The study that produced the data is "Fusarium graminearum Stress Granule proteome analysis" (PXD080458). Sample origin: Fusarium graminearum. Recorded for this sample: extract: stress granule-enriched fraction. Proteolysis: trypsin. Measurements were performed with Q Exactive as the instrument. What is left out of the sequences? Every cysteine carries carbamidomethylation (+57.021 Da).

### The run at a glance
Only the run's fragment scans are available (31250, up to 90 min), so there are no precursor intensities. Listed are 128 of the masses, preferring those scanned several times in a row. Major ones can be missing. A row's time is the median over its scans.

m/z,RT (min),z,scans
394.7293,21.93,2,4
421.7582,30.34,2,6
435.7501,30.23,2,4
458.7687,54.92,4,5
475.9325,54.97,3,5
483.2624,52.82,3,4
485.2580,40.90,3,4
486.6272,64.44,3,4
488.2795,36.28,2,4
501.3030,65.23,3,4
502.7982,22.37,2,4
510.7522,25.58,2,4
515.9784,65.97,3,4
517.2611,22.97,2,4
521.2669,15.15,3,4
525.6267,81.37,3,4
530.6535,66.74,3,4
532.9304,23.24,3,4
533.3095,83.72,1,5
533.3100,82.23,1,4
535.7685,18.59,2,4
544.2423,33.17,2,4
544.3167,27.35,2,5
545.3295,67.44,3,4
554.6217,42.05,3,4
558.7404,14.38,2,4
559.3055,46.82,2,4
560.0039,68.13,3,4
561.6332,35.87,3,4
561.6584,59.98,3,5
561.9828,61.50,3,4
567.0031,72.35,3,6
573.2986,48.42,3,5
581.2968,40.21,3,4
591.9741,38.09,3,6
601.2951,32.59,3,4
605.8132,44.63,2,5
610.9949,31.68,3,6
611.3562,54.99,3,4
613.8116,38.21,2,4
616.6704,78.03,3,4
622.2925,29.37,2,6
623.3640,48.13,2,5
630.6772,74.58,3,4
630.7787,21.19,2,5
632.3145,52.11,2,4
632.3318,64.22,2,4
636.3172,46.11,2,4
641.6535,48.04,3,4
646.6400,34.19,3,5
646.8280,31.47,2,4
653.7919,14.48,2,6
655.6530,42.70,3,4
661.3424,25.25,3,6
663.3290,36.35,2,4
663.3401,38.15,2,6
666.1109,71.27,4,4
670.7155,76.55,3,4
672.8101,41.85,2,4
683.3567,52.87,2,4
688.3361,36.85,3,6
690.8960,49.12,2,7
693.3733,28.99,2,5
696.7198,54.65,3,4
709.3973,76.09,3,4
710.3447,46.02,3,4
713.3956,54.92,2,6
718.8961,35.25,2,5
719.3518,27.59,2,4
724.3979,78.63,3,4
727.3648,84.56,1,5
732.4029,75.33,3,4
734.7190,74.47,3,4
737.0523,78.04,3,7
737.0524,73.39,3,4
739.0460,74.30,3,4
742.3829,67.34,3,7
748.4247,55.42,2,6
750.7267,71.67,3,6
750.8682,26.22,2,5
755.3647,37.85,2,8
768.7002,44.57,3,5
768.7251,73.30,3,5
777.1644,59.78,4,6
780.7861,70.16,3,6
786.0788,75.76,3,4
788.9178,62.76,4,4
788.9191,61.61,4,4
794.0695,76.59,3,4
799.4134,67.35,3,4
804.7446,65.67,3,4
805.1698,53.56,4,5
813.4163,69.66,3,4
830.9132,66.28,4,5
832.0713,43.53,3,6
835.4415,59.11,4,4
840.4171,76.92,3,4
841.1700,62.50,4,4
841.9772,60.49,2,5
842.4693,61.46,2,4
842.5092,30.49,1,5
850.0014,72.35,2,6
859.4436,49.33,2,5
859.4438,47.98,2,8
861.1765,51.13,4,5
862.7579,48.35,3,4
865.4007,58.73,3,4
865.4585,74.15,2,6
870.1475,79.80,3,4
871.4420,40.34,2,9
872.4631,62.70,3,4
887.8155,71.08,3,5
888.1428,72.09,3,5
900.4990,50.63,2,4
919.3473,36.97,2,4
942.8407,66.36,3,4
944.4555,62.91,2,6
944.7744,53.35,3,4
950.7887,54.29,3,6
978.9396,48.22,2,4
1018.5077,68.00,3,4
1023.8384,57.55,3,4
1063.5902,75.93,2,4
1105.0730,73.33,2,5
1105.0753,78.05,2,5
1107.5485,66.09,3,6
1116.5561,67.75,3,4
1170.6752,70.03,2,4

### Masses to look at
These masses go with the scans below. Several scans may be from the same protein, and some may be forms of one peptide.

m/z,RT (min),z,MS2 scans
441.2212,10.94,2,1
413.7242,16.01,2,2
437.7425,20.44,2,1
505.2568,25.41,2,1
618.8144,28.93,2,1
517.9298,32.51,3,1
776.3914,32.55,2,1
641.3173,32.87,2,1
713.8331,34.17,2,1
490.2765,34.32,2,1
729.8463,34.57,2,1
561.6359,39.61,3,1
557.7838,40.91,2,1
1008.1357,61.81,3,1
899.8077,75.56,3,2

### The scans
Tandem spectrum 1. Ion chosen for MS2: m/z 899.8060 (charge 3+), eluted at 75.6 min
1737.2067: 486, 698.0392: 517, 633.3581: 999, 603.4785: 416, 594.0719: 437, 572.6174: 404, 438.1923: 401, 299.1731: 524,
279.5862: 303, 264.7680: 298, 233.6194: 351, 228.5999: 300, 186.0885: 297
Possible sequences:
#1 NALEPPLYPSIDNLDLAIDPFLEK: low, 60%
#2 something else: low, 40%
Identified fragments: 186.09 [b2], 299.17 [b3], 633.36 [y5]

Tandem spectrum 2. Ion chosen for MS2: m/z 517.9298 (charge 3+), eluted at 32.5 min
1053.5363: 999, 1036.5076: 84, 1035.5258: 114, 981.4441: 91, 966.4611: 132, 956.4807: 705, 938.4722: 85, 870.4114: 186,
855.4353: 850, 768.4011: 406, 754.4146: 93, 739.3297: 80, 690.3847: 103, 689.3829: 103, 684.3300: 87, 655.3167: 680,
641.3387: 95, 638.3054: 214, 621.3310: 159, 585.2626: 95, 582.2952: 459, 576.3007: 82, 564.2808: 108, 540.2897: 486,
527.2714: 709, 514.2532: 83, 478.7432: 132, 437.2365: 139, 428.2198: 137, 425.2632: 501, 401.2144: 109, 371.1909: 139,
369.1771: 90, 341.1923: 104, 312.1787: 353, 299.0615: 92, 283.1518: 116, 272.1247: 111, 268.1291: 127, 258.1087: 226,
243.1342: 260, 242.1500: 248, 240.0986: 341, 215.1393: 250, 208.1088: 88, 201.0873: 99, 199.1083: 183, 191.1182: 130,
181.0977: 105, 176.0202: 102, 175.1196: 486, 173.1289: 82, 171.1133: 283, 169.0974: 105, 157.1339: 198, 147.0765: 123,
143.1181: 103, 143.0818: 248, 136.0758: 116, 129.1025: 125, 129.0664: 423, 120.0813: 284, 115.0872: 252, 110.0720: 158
Possible sequences:
#1 GAIEQPTSLDDLHR: high, 99%
Identified fragments: 110.07 [imm(H)], 129.07 [b2], 171.11 [internal-PT-CO], 175.12 [y1], 181.10 [internal-PT-H2O], 199.11 [internal-PT], 215.14 [internal-IE-CO], 240.10 [internal-EQ-H2O], 242.15 [b3], 243.13 [internal-IE], 258.11 [internal-EQ], 312.18 [y2], 371.19 [b4], 425.26 [y3], 428.22 [y7 2+], 478.74 [y8 2+], 514.25 [internal-PTSLD], 527.27 [y9 2+], 540.29 [y4], 582.30 [y10-H2O 2+], 655.32 [y5], 768.40 [y6], 855.44 [y7], 938.47 [y8-H2O], 956.48 [y8], 1035.53 [y9-H2O], 1036.51 [y9-NH3], 1053.54 [y9]

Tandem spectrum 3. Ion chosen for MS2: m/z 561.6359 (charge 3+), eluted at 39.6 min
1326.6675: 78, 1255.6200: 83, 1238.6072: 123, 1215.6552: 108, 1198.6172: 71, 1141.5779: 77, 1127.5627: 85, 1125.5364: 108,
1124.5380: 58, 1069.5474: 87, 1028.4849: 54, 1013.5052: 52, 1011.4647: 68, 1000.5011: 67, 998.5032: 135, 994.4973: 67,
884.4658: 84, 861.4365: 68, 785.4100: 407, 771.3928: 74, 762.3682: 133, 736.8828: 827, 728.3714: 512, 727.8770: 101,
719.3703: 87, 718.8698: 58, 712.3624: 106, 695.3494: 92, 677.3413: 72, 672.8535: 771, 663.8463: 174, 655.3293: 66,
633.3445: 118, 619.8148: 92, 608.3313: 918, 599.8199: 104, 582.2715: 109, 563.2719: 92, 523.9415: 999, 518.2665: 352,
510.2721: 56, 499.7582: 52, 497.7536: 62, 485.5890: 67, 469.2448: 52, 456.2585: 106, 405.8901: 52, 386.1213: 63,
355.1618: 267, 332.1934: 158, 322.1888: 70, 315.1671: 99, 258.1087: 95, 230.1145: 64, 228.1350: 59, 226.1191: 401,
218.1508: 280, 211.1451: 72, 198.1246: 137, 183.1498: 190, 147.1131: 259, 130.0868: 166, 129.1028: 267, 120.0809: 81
Possible sequences:
#1 LPQEPSRLEGMLNAK: high, 99%
Identified fragments: 129.10 [y1-H2O], 130.09 [y1-NH3], 147.11 [y1], 183.15 [a2], 198.12 [internal-PQ-CO], 211.15 [b2], 218.15 [y2], 226.12 [internal-PQ], 228.14 [internal-LN], 230.11 [internal-QE-CO], 258.11 [internal-QE], 315.17 [y3-NH3], 332.19 [y3], 355.16 [internal-PQE], 456.26 [internal-RLEG], 523.94 [y14 3+], 599.82 [y11-NH3 2+], 608.33 [y11 2+], 619.81 [b11 2+], 633.34 [y6], 663.85 [y12-H2O 2+], 672.85 [y12 2+], 695.35 [internal-PQEPSR], 727.88 [y13-H2O 2+], 728.37 [y13-NH3 2+], 736.88 [y13 2+], 785.41 [y14 2+], 1215.66 [y11]

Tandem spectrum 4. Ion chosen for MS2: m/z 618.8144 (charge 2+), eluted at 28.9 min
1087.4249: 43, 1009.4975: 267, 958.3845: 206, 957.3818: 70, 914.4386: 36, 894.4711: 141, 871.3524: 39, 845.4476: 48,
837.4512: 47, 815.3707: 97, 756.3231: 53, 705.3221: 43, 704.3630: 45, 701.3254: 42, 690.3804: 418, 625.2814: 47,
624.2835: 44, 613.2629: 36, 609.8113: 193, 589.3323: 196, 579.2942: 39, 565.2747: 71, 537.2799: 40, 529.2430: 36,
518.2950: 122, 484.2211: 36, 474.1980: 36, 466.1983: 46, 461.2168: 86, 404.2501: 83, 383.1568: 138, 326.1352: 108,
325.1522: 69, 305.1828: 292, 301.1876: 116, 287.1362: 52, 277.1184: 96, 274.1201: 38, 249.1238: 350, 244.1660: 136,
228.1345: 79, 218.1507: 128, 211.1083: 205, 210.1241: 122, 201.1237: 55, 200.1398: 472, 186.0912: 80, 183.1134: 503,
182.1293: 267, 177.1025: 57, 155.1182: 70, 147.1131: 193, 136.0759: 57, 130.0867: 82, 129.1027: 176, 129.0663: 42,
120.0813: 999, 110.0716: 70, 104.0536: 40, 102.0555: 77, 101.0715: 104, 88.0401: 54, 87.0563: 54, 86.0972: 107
Possible sequences:
#1 QVDGFTANVSAK: high, 99%
Identified fragments: 87.06 [imm(N)], 88.04 [imm(D)], 101.07 [a1], 120.08 [imm(F)], 129.10 [y1-H2O], 130.09 [y1-NH3], 147.11 [y1], 200.14 [a2], 201.12 [y2-NH3], 210.12 [b2-H2O], 211.11 [b2-NH3], 218.15 [y2], 228.13 [b2], 249.12 [internal-FT], 287.14 [internal-TAN], 305.18 [y3], 325.15 [b3-H2O], 326.14 [b3-NH3], 383.16 [b4-NH3], 404.25 [y4], 518.30 [y5], 529.24 [b5-H2O], 589.33 [y6], 609.81 [prec-H2O 2+], 690.38 [y7], 701.33 [b7-H2O], 815.37 [b8-H2O], 837.45 [y8], 894.47 [y9], 914.44 [b9-H2O], 1009.50 [y10]
Probable second peptide in the scan: FESDMYCGPK (2+, m/z 617.25): 244.17 [y2], 277.12 [b2], 301.19 [y3], 461.22 [y4], 624.28 [y5], 957.38 [y8]

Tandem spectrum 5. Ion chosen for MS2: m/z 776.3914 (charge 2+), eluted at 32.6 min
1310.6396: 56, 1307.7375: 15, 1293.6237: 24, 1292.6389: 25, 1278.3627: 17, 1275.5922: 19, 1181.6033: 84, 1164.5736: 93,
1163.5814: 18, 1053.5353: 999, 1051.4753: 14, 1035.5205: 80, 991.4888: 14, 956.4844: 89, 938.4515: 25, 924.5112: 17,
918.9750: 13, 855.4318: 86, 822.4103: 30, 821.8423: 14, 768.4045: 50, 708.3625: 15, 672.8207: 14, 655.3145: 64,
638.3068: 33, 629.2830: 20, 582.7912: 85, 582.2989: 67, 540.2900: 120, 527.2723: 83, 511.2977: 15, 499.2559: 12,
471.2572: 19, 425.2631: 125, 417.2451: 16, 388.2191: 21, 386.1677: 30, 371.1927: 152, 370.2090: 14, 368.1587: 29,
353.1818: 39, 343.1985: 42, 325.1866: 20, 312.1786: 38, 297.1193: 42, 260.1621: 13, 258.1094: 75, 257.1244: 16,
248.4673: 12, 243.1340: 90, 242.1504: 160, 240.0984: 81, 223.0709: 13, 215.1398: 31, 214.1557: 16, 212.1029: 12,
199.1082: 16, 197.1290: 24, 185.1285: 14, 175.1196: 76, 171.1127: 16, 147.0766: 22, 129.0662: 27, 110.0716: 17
The same neutral mass as scan 2, at another charge and at about the same time. Shared peaks include scan 2's y3, y4, y5, y6, y7, y8, y9 and y9 2+.
Possible sequences:
#1 GAIEQPTSLDDLHR: high, 99%
Identified fragments: 110.07 [imm(H)], 129.07 [b2], 171.11 [internal-PT-CO], 175.12 [y1], 185.13 [internal-AI], 199.11 [internal-PT], 214.16 [a3], 215.14 [internal-IE-CO], 240.10 [internal-EQ-H2O], 242.15 [b3], 243.13 [internal-IE], 258.11 [internal-EQ], 312.18 [y2], 343.20 [a4], 353.18 [b4-H2O], 371.19 [b4], 425.26 [y3], 471.26 [a5], 499.26 [b5], 527.27 [y9 2+], 540.29 [y4], 582.30 [y10-H2O 2+], 582.79 [y10-NH3 2+], 629.28 [internal-PTSLDD], 655.31 [y5], 768.40 [y6], 855.43 [y7], 956.48 [y8], 1035.52 [y9-H2O], 1053.54 [y9], 1163.58 [y10-H2O], 1164.57 [y10-NH3], 1181.60 [y10], 1292.64 [y11-H2O], 1293.62 [y11-NH3], 1310.64 [y11]

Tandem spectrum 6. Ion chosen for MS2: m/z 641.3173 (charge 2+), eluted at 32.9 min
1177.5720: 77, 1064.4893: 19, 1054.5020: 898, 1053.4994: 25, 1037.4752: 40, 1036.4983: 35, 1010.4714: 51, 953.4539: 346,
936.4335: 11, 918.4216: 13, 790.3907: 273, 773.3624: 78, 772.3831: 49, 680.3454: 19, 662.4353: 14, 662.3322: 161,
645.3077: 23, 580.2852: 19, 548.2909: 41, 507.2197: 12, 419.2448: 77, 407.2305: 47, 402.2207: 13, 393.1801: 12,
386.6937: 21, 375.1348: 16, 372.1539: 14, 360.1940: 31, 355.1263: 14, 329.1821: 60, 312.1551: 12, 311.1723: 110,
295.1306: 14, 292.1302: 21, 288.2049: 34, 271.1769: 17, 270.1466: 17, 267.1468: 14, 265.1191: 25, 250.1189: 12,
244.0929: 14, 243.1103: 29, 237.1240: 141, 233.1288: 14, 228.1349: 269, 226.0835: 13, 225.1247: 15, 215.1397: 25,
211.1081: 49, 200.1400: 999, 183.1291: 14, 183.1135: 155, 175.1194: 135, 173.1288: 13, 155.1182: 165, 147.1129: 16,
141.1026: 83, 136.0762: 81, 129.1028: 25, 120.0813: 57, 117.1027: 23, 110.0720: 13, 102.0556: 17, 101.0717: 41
Possible sequences:
#1 NITYQNEMIR: high, 99%
Identified fragments: 101.07 [imm(Q)], 102.06 [imm(E)], 136.08 [imm(Y)], 175.12 [y1], 200.14 [a2], 211.11 [b2-NH3], 215.14 [internal-IT], 226.08 [internal-NE-H2O], 228.13 [b2], 237.12 [internal-TY-CO], 243.11 [internal-QN], 244.09 [internal-NE], 265.12 [internal-TY], 271.18 [y2-NH3], 288.20 [y2], 292.13 [internal-YQ], 311.17 [b3-H2O], 312.16 [b3-NH3], 329.18 [b3], 372.15 [internal-QNE], 375.13 [internal-NEM], 386.69 [y6-H2O 2+], 393.18 [internal-TYQ], 402.22 [y3-NH3], 419.24 [y3], 507.22 [internal-TYQN], 548.29 [y4], 645.31 [y5-NH3], 662.33 [y5], 772.38 [y6-H2O], 773.36 [y6-NH3], 790.39 [y6], 936.43 [y7-NH3], 953.45 [y7], 1036.50 [y8-H2O], 1037.48 [y8-NH3], 1054.50 [y8]

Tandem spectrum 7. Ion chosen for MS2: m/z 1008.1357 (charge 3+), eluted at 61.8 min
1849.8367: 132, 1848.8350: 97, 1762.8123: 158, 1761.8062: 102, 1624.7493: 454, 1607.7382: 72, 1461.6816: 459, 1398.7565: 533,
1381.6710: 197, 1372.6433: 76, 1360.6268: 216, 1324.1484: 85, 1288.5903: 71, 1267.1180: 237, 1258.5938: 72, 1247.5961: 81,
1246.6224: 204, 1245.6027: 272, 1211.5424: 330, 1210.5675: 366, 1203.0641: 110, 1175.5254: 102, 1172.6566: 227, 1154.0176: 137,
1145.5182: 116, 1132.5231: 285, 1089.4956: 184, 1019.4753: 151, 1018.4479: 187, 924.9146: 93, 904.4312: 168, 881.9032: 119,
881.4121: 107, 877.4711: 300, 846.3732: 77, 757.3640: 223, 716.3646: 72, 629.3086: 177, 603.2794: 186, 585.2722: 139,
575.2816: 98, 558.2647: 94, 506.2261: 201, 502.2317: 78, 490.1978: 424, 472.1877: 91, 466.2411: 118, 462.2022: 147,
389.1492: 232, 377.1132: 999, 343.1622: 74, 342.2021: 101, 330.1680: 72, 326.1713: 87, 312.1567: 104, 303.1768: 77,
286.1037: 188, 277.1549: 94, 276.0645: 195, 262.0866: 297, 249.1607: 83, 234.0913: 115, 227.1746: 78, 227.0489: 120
Possible sequences:
#1 TCDLLLESIESHYTDLNNFQYYQR: high, 99%
Identified fragments: 227.17 [internal-LL], 234.09 [a2], 262.09 [b2], 276.06 [internal-CD], 303.18 [y2], 312.16 [internal-LES-H2O], 330.17 [internal-LES], 342.20 [internal-DLL], 343.16 [internal-DLN], 377.11 [b3], 389.15 [internal-CDL], 462.20 [a4], 466.24 [y3], 472.19 [b4-H2O], 490.20 [b4], 502.23 [internal-CDLL], 585.27 [b5-H2O], 603.28 [b5], 629.31 [y4], 716.36 [b6], 757.36 [y5], 881.41 [y13 2+], 904.43 [y6], 924.91 [y14 2+], 1089.50 [y17 2+], 1132.52 [y8], 1145.52 [y18-NH3 2+], 1154.02 [y18 2+], 1210.57 [y19 2+], 1245.60 [y9], 1258.59 [y20-NH3 2+], 1267.12 [y20 2+], 1360.63 [y10], 1372.64 [y22-NH3 2+], 1461.68 [y11], 1607.74 [y12-NH3], 1624.75 [y12], 1761.81 [y13], 1762.81 [y13 M+1], 1848.84 [y14], 1849.84 [y14 M+1]

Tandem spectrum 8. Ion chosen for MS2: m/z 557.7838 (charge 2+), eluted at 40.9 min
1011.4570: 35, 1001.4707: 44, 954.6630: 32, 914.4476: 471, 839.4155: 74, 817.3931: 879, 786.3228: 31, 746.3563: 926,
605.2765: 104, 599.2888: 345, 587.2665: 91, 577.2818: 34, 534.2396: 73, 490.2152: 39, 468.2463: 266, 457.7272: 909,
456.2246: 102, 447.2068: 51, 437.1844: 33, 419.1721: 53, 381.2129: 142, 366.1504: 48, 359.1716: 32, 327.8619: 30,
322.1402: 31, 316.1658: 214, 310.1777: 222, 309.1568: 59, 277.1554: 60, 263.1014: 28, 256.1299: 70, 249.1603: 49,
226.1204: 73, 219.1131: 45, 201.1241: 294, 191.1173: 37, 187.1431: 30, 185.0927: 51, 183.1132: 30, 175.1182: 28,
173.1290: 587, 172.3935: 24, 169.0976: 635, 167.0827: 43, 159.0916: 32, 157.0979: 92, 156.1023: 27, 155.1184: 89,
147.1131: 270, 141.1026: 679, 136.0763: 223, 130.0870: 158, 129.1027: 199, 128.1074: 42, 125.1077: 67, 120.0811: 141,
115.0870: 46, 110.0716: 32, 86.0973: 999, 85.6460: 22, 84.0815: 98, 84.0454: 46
Possible sequences:
#1 LSPAFMSAYK: high, 99%
Identified fragments: 84.08 [imm(K-NH3)], 86.10 [imm(L/I)], 120.08 [imm(F)], 129.10 [y1-H2O], 130.09 [y1-NH3], 136.08 [imm(Y)], 141.10 [internal-PA-CO], 147.11 [y1], 157.10 [internal-SP-CO], 167.08 [internal-SP-H2O], 169.10 [internal-PA], 173.13 [a2], 183.11 [b2-H2O], 185.09 [internal-SP], 191.12 [internal-AF-CO], 201.12 [b2], 219.11 [internal-AF], 256.13 [internal-SPA], 310.18 [y2], 316.17 [internal-PAF], 322.14 [internal-SAY], 366.15 [internal-FMS], 381.21 [y3], 437.18 [internal-AFMS], 447.21 [internal-PAFM], 457.73 [y8 2+], 468.25 [y4], 534.24 [internal-PAFMS], 599.29 [y5], 605.28 [internal-PAFMSA], 746.36 [y6], 817.39 [y7], 914.45 [y8], 1001.47 [y9]

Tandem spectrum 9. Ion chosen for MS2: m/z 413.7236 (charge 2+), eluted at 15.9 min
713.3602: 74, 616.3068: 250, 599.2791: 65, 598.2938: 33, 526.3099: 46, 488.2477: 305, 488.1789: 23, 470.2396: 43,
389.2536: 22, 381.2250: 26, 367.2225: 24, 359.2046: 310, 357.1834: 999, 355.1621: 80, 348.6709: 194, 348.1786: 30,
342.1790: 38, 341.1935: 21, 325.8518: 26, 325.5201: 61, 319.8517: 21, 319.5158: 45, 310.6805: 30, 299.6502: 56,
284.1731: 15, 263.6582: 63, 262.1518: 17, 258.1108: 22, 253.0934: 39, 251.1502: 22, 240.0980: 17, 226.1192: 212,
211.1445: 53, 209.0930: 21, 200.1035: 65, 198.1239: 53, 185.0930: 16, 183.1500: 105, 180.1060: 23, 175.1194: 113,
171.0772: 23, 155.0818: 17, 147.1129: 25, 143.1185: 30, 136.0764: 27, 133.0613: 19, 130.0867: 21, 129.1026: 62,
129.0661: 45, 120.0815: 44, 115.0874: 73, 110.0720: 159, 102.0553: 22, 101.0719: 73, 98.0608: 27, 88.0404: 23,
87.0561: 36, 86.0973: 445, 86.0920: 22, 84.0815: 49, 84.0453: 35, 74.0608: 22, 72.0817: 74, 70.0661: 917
Relative to scan 3, the neutral mass is about 856.45 Da lighter. The peaks in common include that scan's b2. Moved by the same mass, divided by the ion's charge: scan 3's y11 to 359.20 (y3 here), y14 2+ to 357.18 (y6 2+ here).
Possible sequences:
#1 LPQEPSR: high, 99%
Identified fragments: 70.07 [imm(P)], 84.05 [imm(E-H2O)], 86.10 [imm(L/I)], 101.07 [imm(Q)], 102.06 [imm(E)], 175.12 [y1], 183.15 [a2], 185.09 [internal-PS], 198.12 [internal-PQ-CO], 211.14 [b2], 226.12 [internal-PQ], 240.10 [internal-QE-H2O], 258.11 [internal-QE], 262.15 [y2], 299.65 [y5-H2O 2+], 341.19 [y3-H2O], 342.18 [y3-NH3], 348.18 [y6-H2O 2+], 348.67 [y6-NH3 2+], 355.16 [internal-PQE], 357.18 [y6 2+], 359.20 [y3], 470.24 [y4-H2O], 488.25 [y4], 598.29 [y5-H2O], 599.28 [y5-NH3], 616.31 [y5], 713.36 [y6]

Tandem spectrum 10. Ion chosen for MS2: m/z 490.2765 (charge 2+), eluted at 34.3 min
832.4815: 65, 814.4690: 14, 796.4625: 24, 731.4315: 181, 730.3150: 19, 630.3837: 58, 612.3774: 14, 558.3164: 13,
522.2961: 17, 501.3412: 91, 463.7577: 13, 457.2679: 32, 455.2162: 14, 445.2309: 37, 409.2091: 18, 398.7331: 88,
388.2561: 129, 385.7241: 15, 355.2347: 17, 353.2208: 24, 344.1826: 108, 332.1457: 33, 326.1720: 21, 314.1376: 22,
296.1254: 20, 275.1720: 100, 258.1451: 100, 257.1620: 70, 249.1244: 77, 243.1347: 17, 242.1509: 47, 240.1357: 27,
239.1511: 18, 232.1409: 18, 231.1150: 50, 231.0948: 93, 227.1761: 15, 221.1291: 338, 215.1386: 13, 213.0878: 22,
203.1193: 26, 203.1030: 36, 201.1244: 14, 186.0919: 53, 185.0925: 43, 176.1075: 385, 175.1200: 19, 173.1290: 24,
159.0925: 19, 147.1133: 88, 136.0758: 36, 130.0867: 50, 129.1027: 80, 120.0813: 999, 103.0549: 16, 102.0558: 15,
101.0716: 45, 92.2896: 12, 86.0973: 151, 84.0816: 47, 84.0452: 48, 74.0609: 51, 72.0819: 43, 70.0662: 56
Possible sequences:
#1 FTTEILQK: high, 99%
Identified fragments: 74.06 [imm(T)], 84.05 [imm(E-H2O)], 84.08 [imm(K-NH3)], 86.10 [imm(L/I)], 101.07 [imm(Q)], 102.06 [imm(E)], 120.08 [imm(F)], 129.10 [y1-H2O], 130.09 [y1-NH3], 147.11 [y1], 185.09 [internal-TT-H2O], 203.10 [internal-TT], 215.14 [internal-EI-CO], 221.13 [a2], 227.18 [internal-IL], 231.12 [b2-H2O], 242.15 [internal-LQ], 243.13 [internal-EI], 249.12 [b2], 257.16 [y2-H2O], 258.15 [y2-NH3], 275.17 [y2], 314.14 [internal-TTE-H2O], 326.17 [internal-TEI-H2O], 332.15 [internal-TTE], 344.18 [internal-TEI], 355.23 [internal-ILQ], 388.26 [y3], 445.23 [internal-TTEI], 457.27 [internal-TEIL], 501.34 [y4], 612.38 [y5-H2O], 630.38 [y5], 731.43 [y6], 814.47 [y7-H2O], 832.48 [y7]

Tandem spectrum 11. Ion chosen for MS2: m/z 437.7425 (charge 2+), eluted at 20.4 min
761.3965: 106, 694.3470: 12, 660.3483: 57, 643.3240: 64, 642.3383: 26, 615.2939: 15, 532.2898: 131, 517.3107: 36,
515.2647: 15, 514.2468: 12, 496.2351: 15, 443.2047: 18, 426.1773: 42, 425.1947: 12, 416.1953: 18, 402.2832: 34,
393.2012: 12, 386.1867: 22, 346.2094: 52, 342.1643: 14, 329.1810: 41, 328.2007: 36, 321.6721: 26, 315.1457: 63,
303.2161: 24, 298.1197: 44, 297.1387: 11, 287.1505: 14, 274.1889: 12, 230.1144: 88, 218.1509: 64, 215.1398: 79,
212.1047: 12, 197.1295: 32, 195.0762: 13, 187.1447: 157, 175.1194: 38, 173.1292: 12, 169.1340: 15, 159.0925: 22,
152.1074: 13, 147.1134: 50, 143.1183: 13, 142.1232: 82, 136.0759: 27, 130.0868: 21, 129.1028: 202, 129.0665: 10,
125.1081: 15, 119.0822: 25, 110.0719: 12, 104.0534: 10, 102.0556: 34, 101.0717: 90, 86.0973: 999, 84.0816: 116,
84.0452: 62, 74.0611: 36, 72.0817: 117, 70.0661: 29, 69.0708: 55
Possible sequences:
#1 ITQWQAK: high, 99%
Identified fragments: 74.06 [imm(T)], 84.05 [imm(Q-NH3)], 84.08 [imm(K-NH3)], 86.10 [imm(L/I)], 101.07 [imm(Q)], 129.10 [y1-H2O], 130.09 [y1-NH3], 147.11 [y1], 159.09 [imm(W)], 187.14 [a2], 197.13 [b2-H2O], 212.10 [internal-TQ-H2O], 215.14 [b2], 218.15 [y2], 230.11 [internal-TQ], 287.15 [internal-QW-CO], 315.15 [internal-QW], 328.20 [y3-H2O], 329.18 [y3-NH3], 346.21 [y3], 386.19 [internal-WQA], 416.20 [internal-TQW], 443.20 [internal-QWQ], 515.26 [y4-NH3], 532.29 [y4], 643.32 [y5-NH3], 660.35 [y5], 761.40 [y6]

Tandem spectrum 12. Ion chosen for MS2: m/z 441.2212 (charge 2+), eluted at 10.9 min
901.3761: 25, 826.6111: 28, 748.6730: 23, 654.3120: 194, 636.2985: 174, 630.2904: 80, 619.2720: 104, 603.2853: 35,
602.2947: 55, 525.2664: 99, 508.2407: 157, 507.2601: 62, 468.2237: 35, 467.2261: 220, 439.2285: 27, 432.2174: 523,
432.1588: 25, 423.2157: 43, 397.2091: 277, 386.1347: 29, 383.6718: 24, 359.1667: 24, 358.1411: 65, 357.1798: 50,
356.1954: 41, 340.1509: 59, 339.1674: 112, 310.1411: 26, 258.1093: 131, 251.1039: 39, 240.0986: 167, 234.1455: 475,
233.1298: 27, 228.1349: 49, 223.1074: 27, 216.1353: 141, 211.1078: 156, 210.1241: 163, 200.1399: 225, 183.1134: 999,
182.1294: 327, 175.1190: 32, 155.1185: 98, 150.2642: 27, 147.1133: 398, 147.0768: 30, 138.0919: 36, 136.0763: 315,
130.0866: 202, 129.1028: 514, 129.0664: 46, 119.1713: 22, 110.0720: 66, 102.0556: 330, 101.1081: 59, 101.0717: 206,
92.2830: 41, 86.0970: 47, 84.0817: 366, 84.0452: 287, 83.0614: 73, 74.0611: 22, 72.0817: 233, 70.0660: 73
Possible sequences:
#1 QVEQYSK: high, 99%
Identified fragments: 72.08 [imm(V)], 84.05 [imm(E-H2O)], 84.08 [imm(K-NH3)], 101.07 [a1], 101.11 [imm(K)], 102.06 [imm(E)], 129.10 [y1-H2O], 130.09 [y1-NH3], 136.08 [imm(Y)], 147.11 [y1], 200.14 [a2], 210.12 [b2-H2O], 211.11 [b2-NH3], 216.14 [y2-H2O], 223.11 [internal-YS-CO], 228.13 [b2], 234.15 [y2], 240.10 [internal-EQ-H2O], 251.10 [internal-YS], 258.11 [internal-EQ], 339.17 [b3-H2O], 340.15 [b3-NH3], 357.18 [b3], 397.21 [y3], 432.22 [prec-H2O 2+], 467.23 [b4-H2O], 507.26 [y4-H2O], 508.24 [y4-NH3], 525.27 [y4], 630.29 [b5-H2O], 636.30 [y5-H2O], 654.31 [y5]

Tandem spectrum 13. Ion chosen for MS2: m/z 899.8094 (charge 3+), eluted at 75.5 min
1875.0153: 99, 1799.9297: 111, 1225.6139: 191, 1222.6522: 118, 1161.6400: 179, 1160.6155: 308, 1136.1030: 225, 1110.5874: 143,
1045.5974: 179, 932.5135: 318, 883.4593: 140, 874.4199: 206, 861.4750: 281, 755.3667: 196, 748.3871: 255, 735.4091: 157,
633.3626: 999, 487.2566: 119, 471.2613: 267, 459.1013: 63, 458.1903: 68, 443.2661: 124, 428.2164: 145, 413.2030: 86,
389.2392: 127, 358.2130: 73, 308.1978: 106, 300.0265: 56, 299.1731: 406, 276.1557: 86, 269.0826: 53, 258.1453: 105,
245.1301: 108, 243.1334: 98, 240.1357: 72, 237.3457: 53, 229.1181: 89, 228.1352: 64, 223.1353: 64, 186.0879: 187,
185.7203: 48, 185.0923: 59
Possible sequences:
#1 NALEPPLYPSIDNLDLAIDPFLEK: high, 99%
Identified fragments: 185.09 [internal-PS], 186.09 [b2], 228.14 [internal-NL], 229.12 [internal-ID], 243.13 [internal-LE], 245.13 [internal-PF], 258.15 [y2-H2O], 276.16 [y2], 299.17 [b3], 308.20 [internal-PPL], 358.21 [internal-PFL], 389.24 [y3], 413.20 [internal-PSID], 428.22 [b4], 458.19 [internal-DNLD], 471.26 [internal-PPLY], 487.26 [internal-PFLE], 633.36 [y5], 735.41 [b7], 748.39 [y6], 861.48 [y7], 932.51 [y8], 1045.60 [y9], 1160.62 [y10], 1799.93 [y16]

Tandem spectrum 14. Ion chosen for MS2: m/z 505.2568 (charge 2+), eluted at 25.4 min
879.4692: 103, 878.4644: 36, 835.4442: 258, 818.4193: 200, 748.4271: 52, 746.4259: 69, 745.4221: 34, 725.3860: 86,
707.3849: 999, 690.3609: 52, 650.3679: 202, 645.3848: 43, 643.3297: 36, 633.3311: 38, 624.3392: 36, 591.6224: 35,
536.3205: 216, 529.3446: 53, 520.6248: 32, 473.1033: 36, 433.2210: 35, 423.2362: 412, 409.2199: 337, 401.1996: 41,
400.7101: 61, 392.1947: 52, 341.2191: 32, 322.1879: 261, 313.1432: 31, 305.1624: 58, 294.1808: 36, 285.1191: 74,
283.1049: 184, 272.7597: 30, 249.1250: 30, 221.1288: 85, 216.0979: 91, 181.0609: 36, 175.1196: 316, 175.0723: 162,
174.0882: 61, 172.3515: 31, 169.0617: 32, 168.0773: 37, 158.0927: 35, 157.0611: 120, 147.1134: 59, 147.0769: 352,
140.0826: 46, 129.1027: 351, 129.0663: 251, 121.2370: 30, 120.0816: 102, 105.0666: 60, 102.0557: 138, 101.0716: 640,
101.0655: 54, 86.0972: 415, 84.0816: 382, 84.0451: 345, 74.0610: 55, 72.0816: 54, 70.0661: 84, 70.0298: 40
Possible sequences:
#1 SSQGNLTFR: high, 99%
Identified fragments: 74.06 [imm(T)], 84.05 [imm(Q-NH3)], 86.10 [imm(L/I)], 101.07 [imm(Q)], 120.08 [imm(F)], 147.08 [a2], 157.06 [b2-H2O], 158.09 [y1-NH3], 175.07 [b2], 175.12 [y1], 216.10 [internal-SQ], 221.13 [internal-TF-CO], 249.13 [internal-TF], 285.12 [b3-H2O], 305.16 [y2-NH3], 322.19 [y2], 409.22 [y7-H2O 2+], 423.24 [y3], 536.32 [y4], 633.33 [y5-NH3], 650.37 [y5], 690.36 [y6-NH3], 707.38 [y6], 818.42 [y7-NH3], 835.44 [y7]

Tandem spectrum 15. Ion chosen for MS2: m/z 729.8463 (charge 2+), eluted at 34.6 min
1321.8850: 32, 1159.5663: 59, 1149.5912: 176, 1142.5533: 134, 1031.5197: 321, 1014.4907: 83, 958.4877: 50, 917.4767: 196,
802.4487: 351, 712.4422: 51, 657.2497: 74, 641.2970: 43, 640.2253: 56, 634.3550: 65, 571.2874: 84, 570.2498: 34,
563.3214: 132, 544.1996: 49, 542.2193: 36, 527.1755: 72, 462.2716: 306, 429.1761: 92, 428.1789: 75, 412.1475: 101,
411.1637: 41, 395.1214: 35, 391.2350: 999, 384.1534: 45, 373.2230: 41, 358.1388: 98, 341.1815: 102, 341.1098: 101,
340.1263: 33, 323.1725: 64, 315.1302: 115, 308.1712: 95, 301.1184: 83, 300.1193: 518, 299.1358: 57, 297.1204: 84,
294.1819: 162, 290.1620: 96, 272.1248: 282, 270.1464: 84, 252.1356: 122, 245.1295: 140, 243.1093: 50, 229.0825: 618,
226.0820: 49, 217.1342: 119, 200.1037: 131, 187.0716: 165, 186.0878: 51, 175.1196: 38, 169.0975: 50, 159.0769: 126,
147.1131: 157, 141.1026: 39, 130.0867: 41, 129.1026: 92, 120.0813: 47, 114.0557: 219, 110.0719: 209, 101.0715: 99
Possible sequences:
#1 [Acetyl]-ADAQNDAPATAPFK: high, 98%
Identified fragments: 101.07 [imm(Q)], 114.06 [b1], 120.08 [imm(F)], 129.10 [y1-H2O], 130.09 [y1-NH3], 141.10 [internal-AP-CO], 147.11 [y1], 159.08 [internal-DA-CO], 169.10 [internal-AP], 187.07 [internal-DA], 200.10 [internal-AQ], 217.13 [internal-PF-CO], 229.08 [b2], 243.11 [internal-QN], 245.13 [internal-PF], 252.14 [internal-PAT-H2O], 270.15 [internal-PAT], 272.12 [a3], 294.18 [y2], 300.12 [b3], 315.13 [internal-DAQ], 341.18 [internal-APAT], 358.14 [internal-QND], 373.22 [y3-H2O], 391.24 [y3], 428.18 [b4], 429.18 [internal-DAQN], 462.27 [y4], 542.22 [b5], 563.32 [y5], 571.29 [y11-H2O 2+], 634.36 [y6], 640.23 [b6-NH3], 657.25 [b6], 802.45 [y8], 917.48 [y9], 1014.49 [y10-NH3], 1031.52 [y10], 1142.55 [y11-NH3], 1159.57 [y11]

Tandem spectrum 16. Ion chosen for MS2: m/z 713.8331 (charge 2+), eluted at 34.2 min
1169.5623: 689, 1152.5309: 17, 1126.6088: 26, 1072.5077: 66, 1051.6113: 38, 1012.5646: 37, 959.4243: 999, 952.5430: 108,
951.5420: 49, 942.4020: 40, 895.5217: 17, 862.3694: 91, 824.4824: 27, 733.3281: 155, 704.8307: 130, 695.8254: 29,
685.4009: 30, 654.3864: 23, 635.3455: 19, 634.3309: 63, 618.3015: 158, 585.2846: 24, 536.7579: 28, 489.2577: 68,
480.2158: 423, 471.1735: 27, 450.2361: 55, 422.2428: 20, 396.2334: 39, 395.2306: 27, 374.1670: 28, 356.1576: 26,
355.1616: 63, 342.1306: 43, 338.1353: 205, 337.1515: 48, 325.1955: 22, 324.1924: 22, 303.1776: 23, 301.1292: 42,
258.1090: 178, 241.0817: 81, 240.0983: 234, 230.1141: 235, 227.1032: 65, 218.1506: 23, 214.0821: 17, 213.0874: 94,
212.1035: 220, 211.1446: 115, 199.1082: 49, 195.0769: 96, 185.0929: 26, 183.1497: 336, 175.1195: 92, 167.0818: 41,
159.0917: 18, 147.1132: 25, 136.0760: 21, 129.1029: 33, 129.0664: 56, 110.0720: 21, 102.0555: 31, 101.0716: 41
Possible sequences:
#1 QEPLPEDEWQR: high, 99%
Identified fragments: 101.07 [a1], 102.06 [imm(E)], 159.09 [imm(W)], 175.12 [y1], 183.15 [internal-PL-CO], 199.11 [internal-EP-CO], 211.14 [internal-PL], 227.10 [internal-EP], 230.11 [a2], 240.10 [b2-H2O], 241.08 [b2-NH3], 258.11 [b2], 303.18 [y2], 337.15 [b3-H2O], 338.14 [b3-NH3], 342.13 [internal-PED], 355.16 [b3], 450.24 [b4-H2O], 471.17 [internal-PEDE], 480.22 [y7 2+], 489.26 [y3], 536.76 [y8 2+], 585.28 [y9 2+], 618.30 [y4], 704.83 [prec-H2O 2+], 733.33 [y5], 862.37 [y6], 942.40 [y7-NH3], 959.42 [y7], 1072.51 [y8], 1152.53 [y9-NH3], 1169.56 [y9]

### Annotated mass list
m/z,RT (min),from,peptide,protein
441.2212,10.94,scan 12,QVEQYSK,Eukaryotic translation initiation factor 3 subunit H (A0A4E9EH36)
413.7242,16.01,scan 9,LPQEPSR,Eukaryotic translation initiation factor 3 subunit H (A0A4E9EH36)
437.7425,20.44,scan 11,ITQWQAK,Eukaryotic translation initiation factor 3 subunit H (A0A4E9EH36)
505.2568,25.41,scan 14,SSQGNLTFR,Eukaryotic translation initiation factor 3 subunit H (A0A4E9EH36)
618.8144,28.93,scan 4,QVDGFTANVSAK,Eukaryotic translation initiation factor 3 subunit H (A0A4E9EH36)
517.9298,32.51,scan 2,GAIEQPTSLDDLHR,Eukaryotic translation initiation factor 3 subunit H (A0A4E9EH36)
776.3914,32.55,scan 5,GAIEQPTSLDDLHR,Eukaryotic translation initiation factor 3 subunit H (A0A4E9EH36)
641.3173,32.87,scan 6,NITYQNEMIR,Eukaryotic translation initiation factor 3 subunit H (A0A4E9EH36)
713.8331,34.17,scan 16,QEPLPEDEWQR,Eukaryotic translation initiation factor 3 subunit H (A0A4E9EH36)
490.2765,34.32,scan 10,FTTEILQK,Eukaryotic translation initiation factor 3 subunit H (A0A4E9EH36)
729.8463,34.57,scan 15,[Acetyl]-ADAQNDAPATAPFK,Eukaryotic translation initiation factor 3 subunit H (A0A4E9EH36)
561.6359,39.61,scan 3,LPQEPSRLEGMLNAK,Eukaryotic translation initiation factor 3 subunit H (A0A4E9EH36)
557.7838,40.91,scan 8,LSPAFMSAYK,Eukaryotic translation initiation factor 3 subunit H (A0A4E9EH36)
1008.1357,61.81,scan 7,TCDLLLESIESHYTDLNNFQYYQR,Eukaryotic translation initiation factor 3 subunit H (A0A4E9EH36)
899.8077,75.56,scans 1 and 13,NALEPPLYPSIDNLDLAIDPFLEK,Eukaryotic translation initiation factor 3 subunit H (A0A4E9EH36)

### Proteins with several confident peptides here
- Scans 2, 3, 4, 5, 6, 7, 8, 9, 10, 11, 12, 13, 14, 15 and 16: 14 peptides of Eukaryotic translation initiation factor 3 subunit H (FUG_LOCUS472480, A0A4E9EH36, Gibberella zeae). These scans cover residues 260-273, 346-355, 407-415, 419-428, 432-439, 475-536, 545-551, 564-574 and 578-611 of its 622 residues. Scan 1 may belong here too.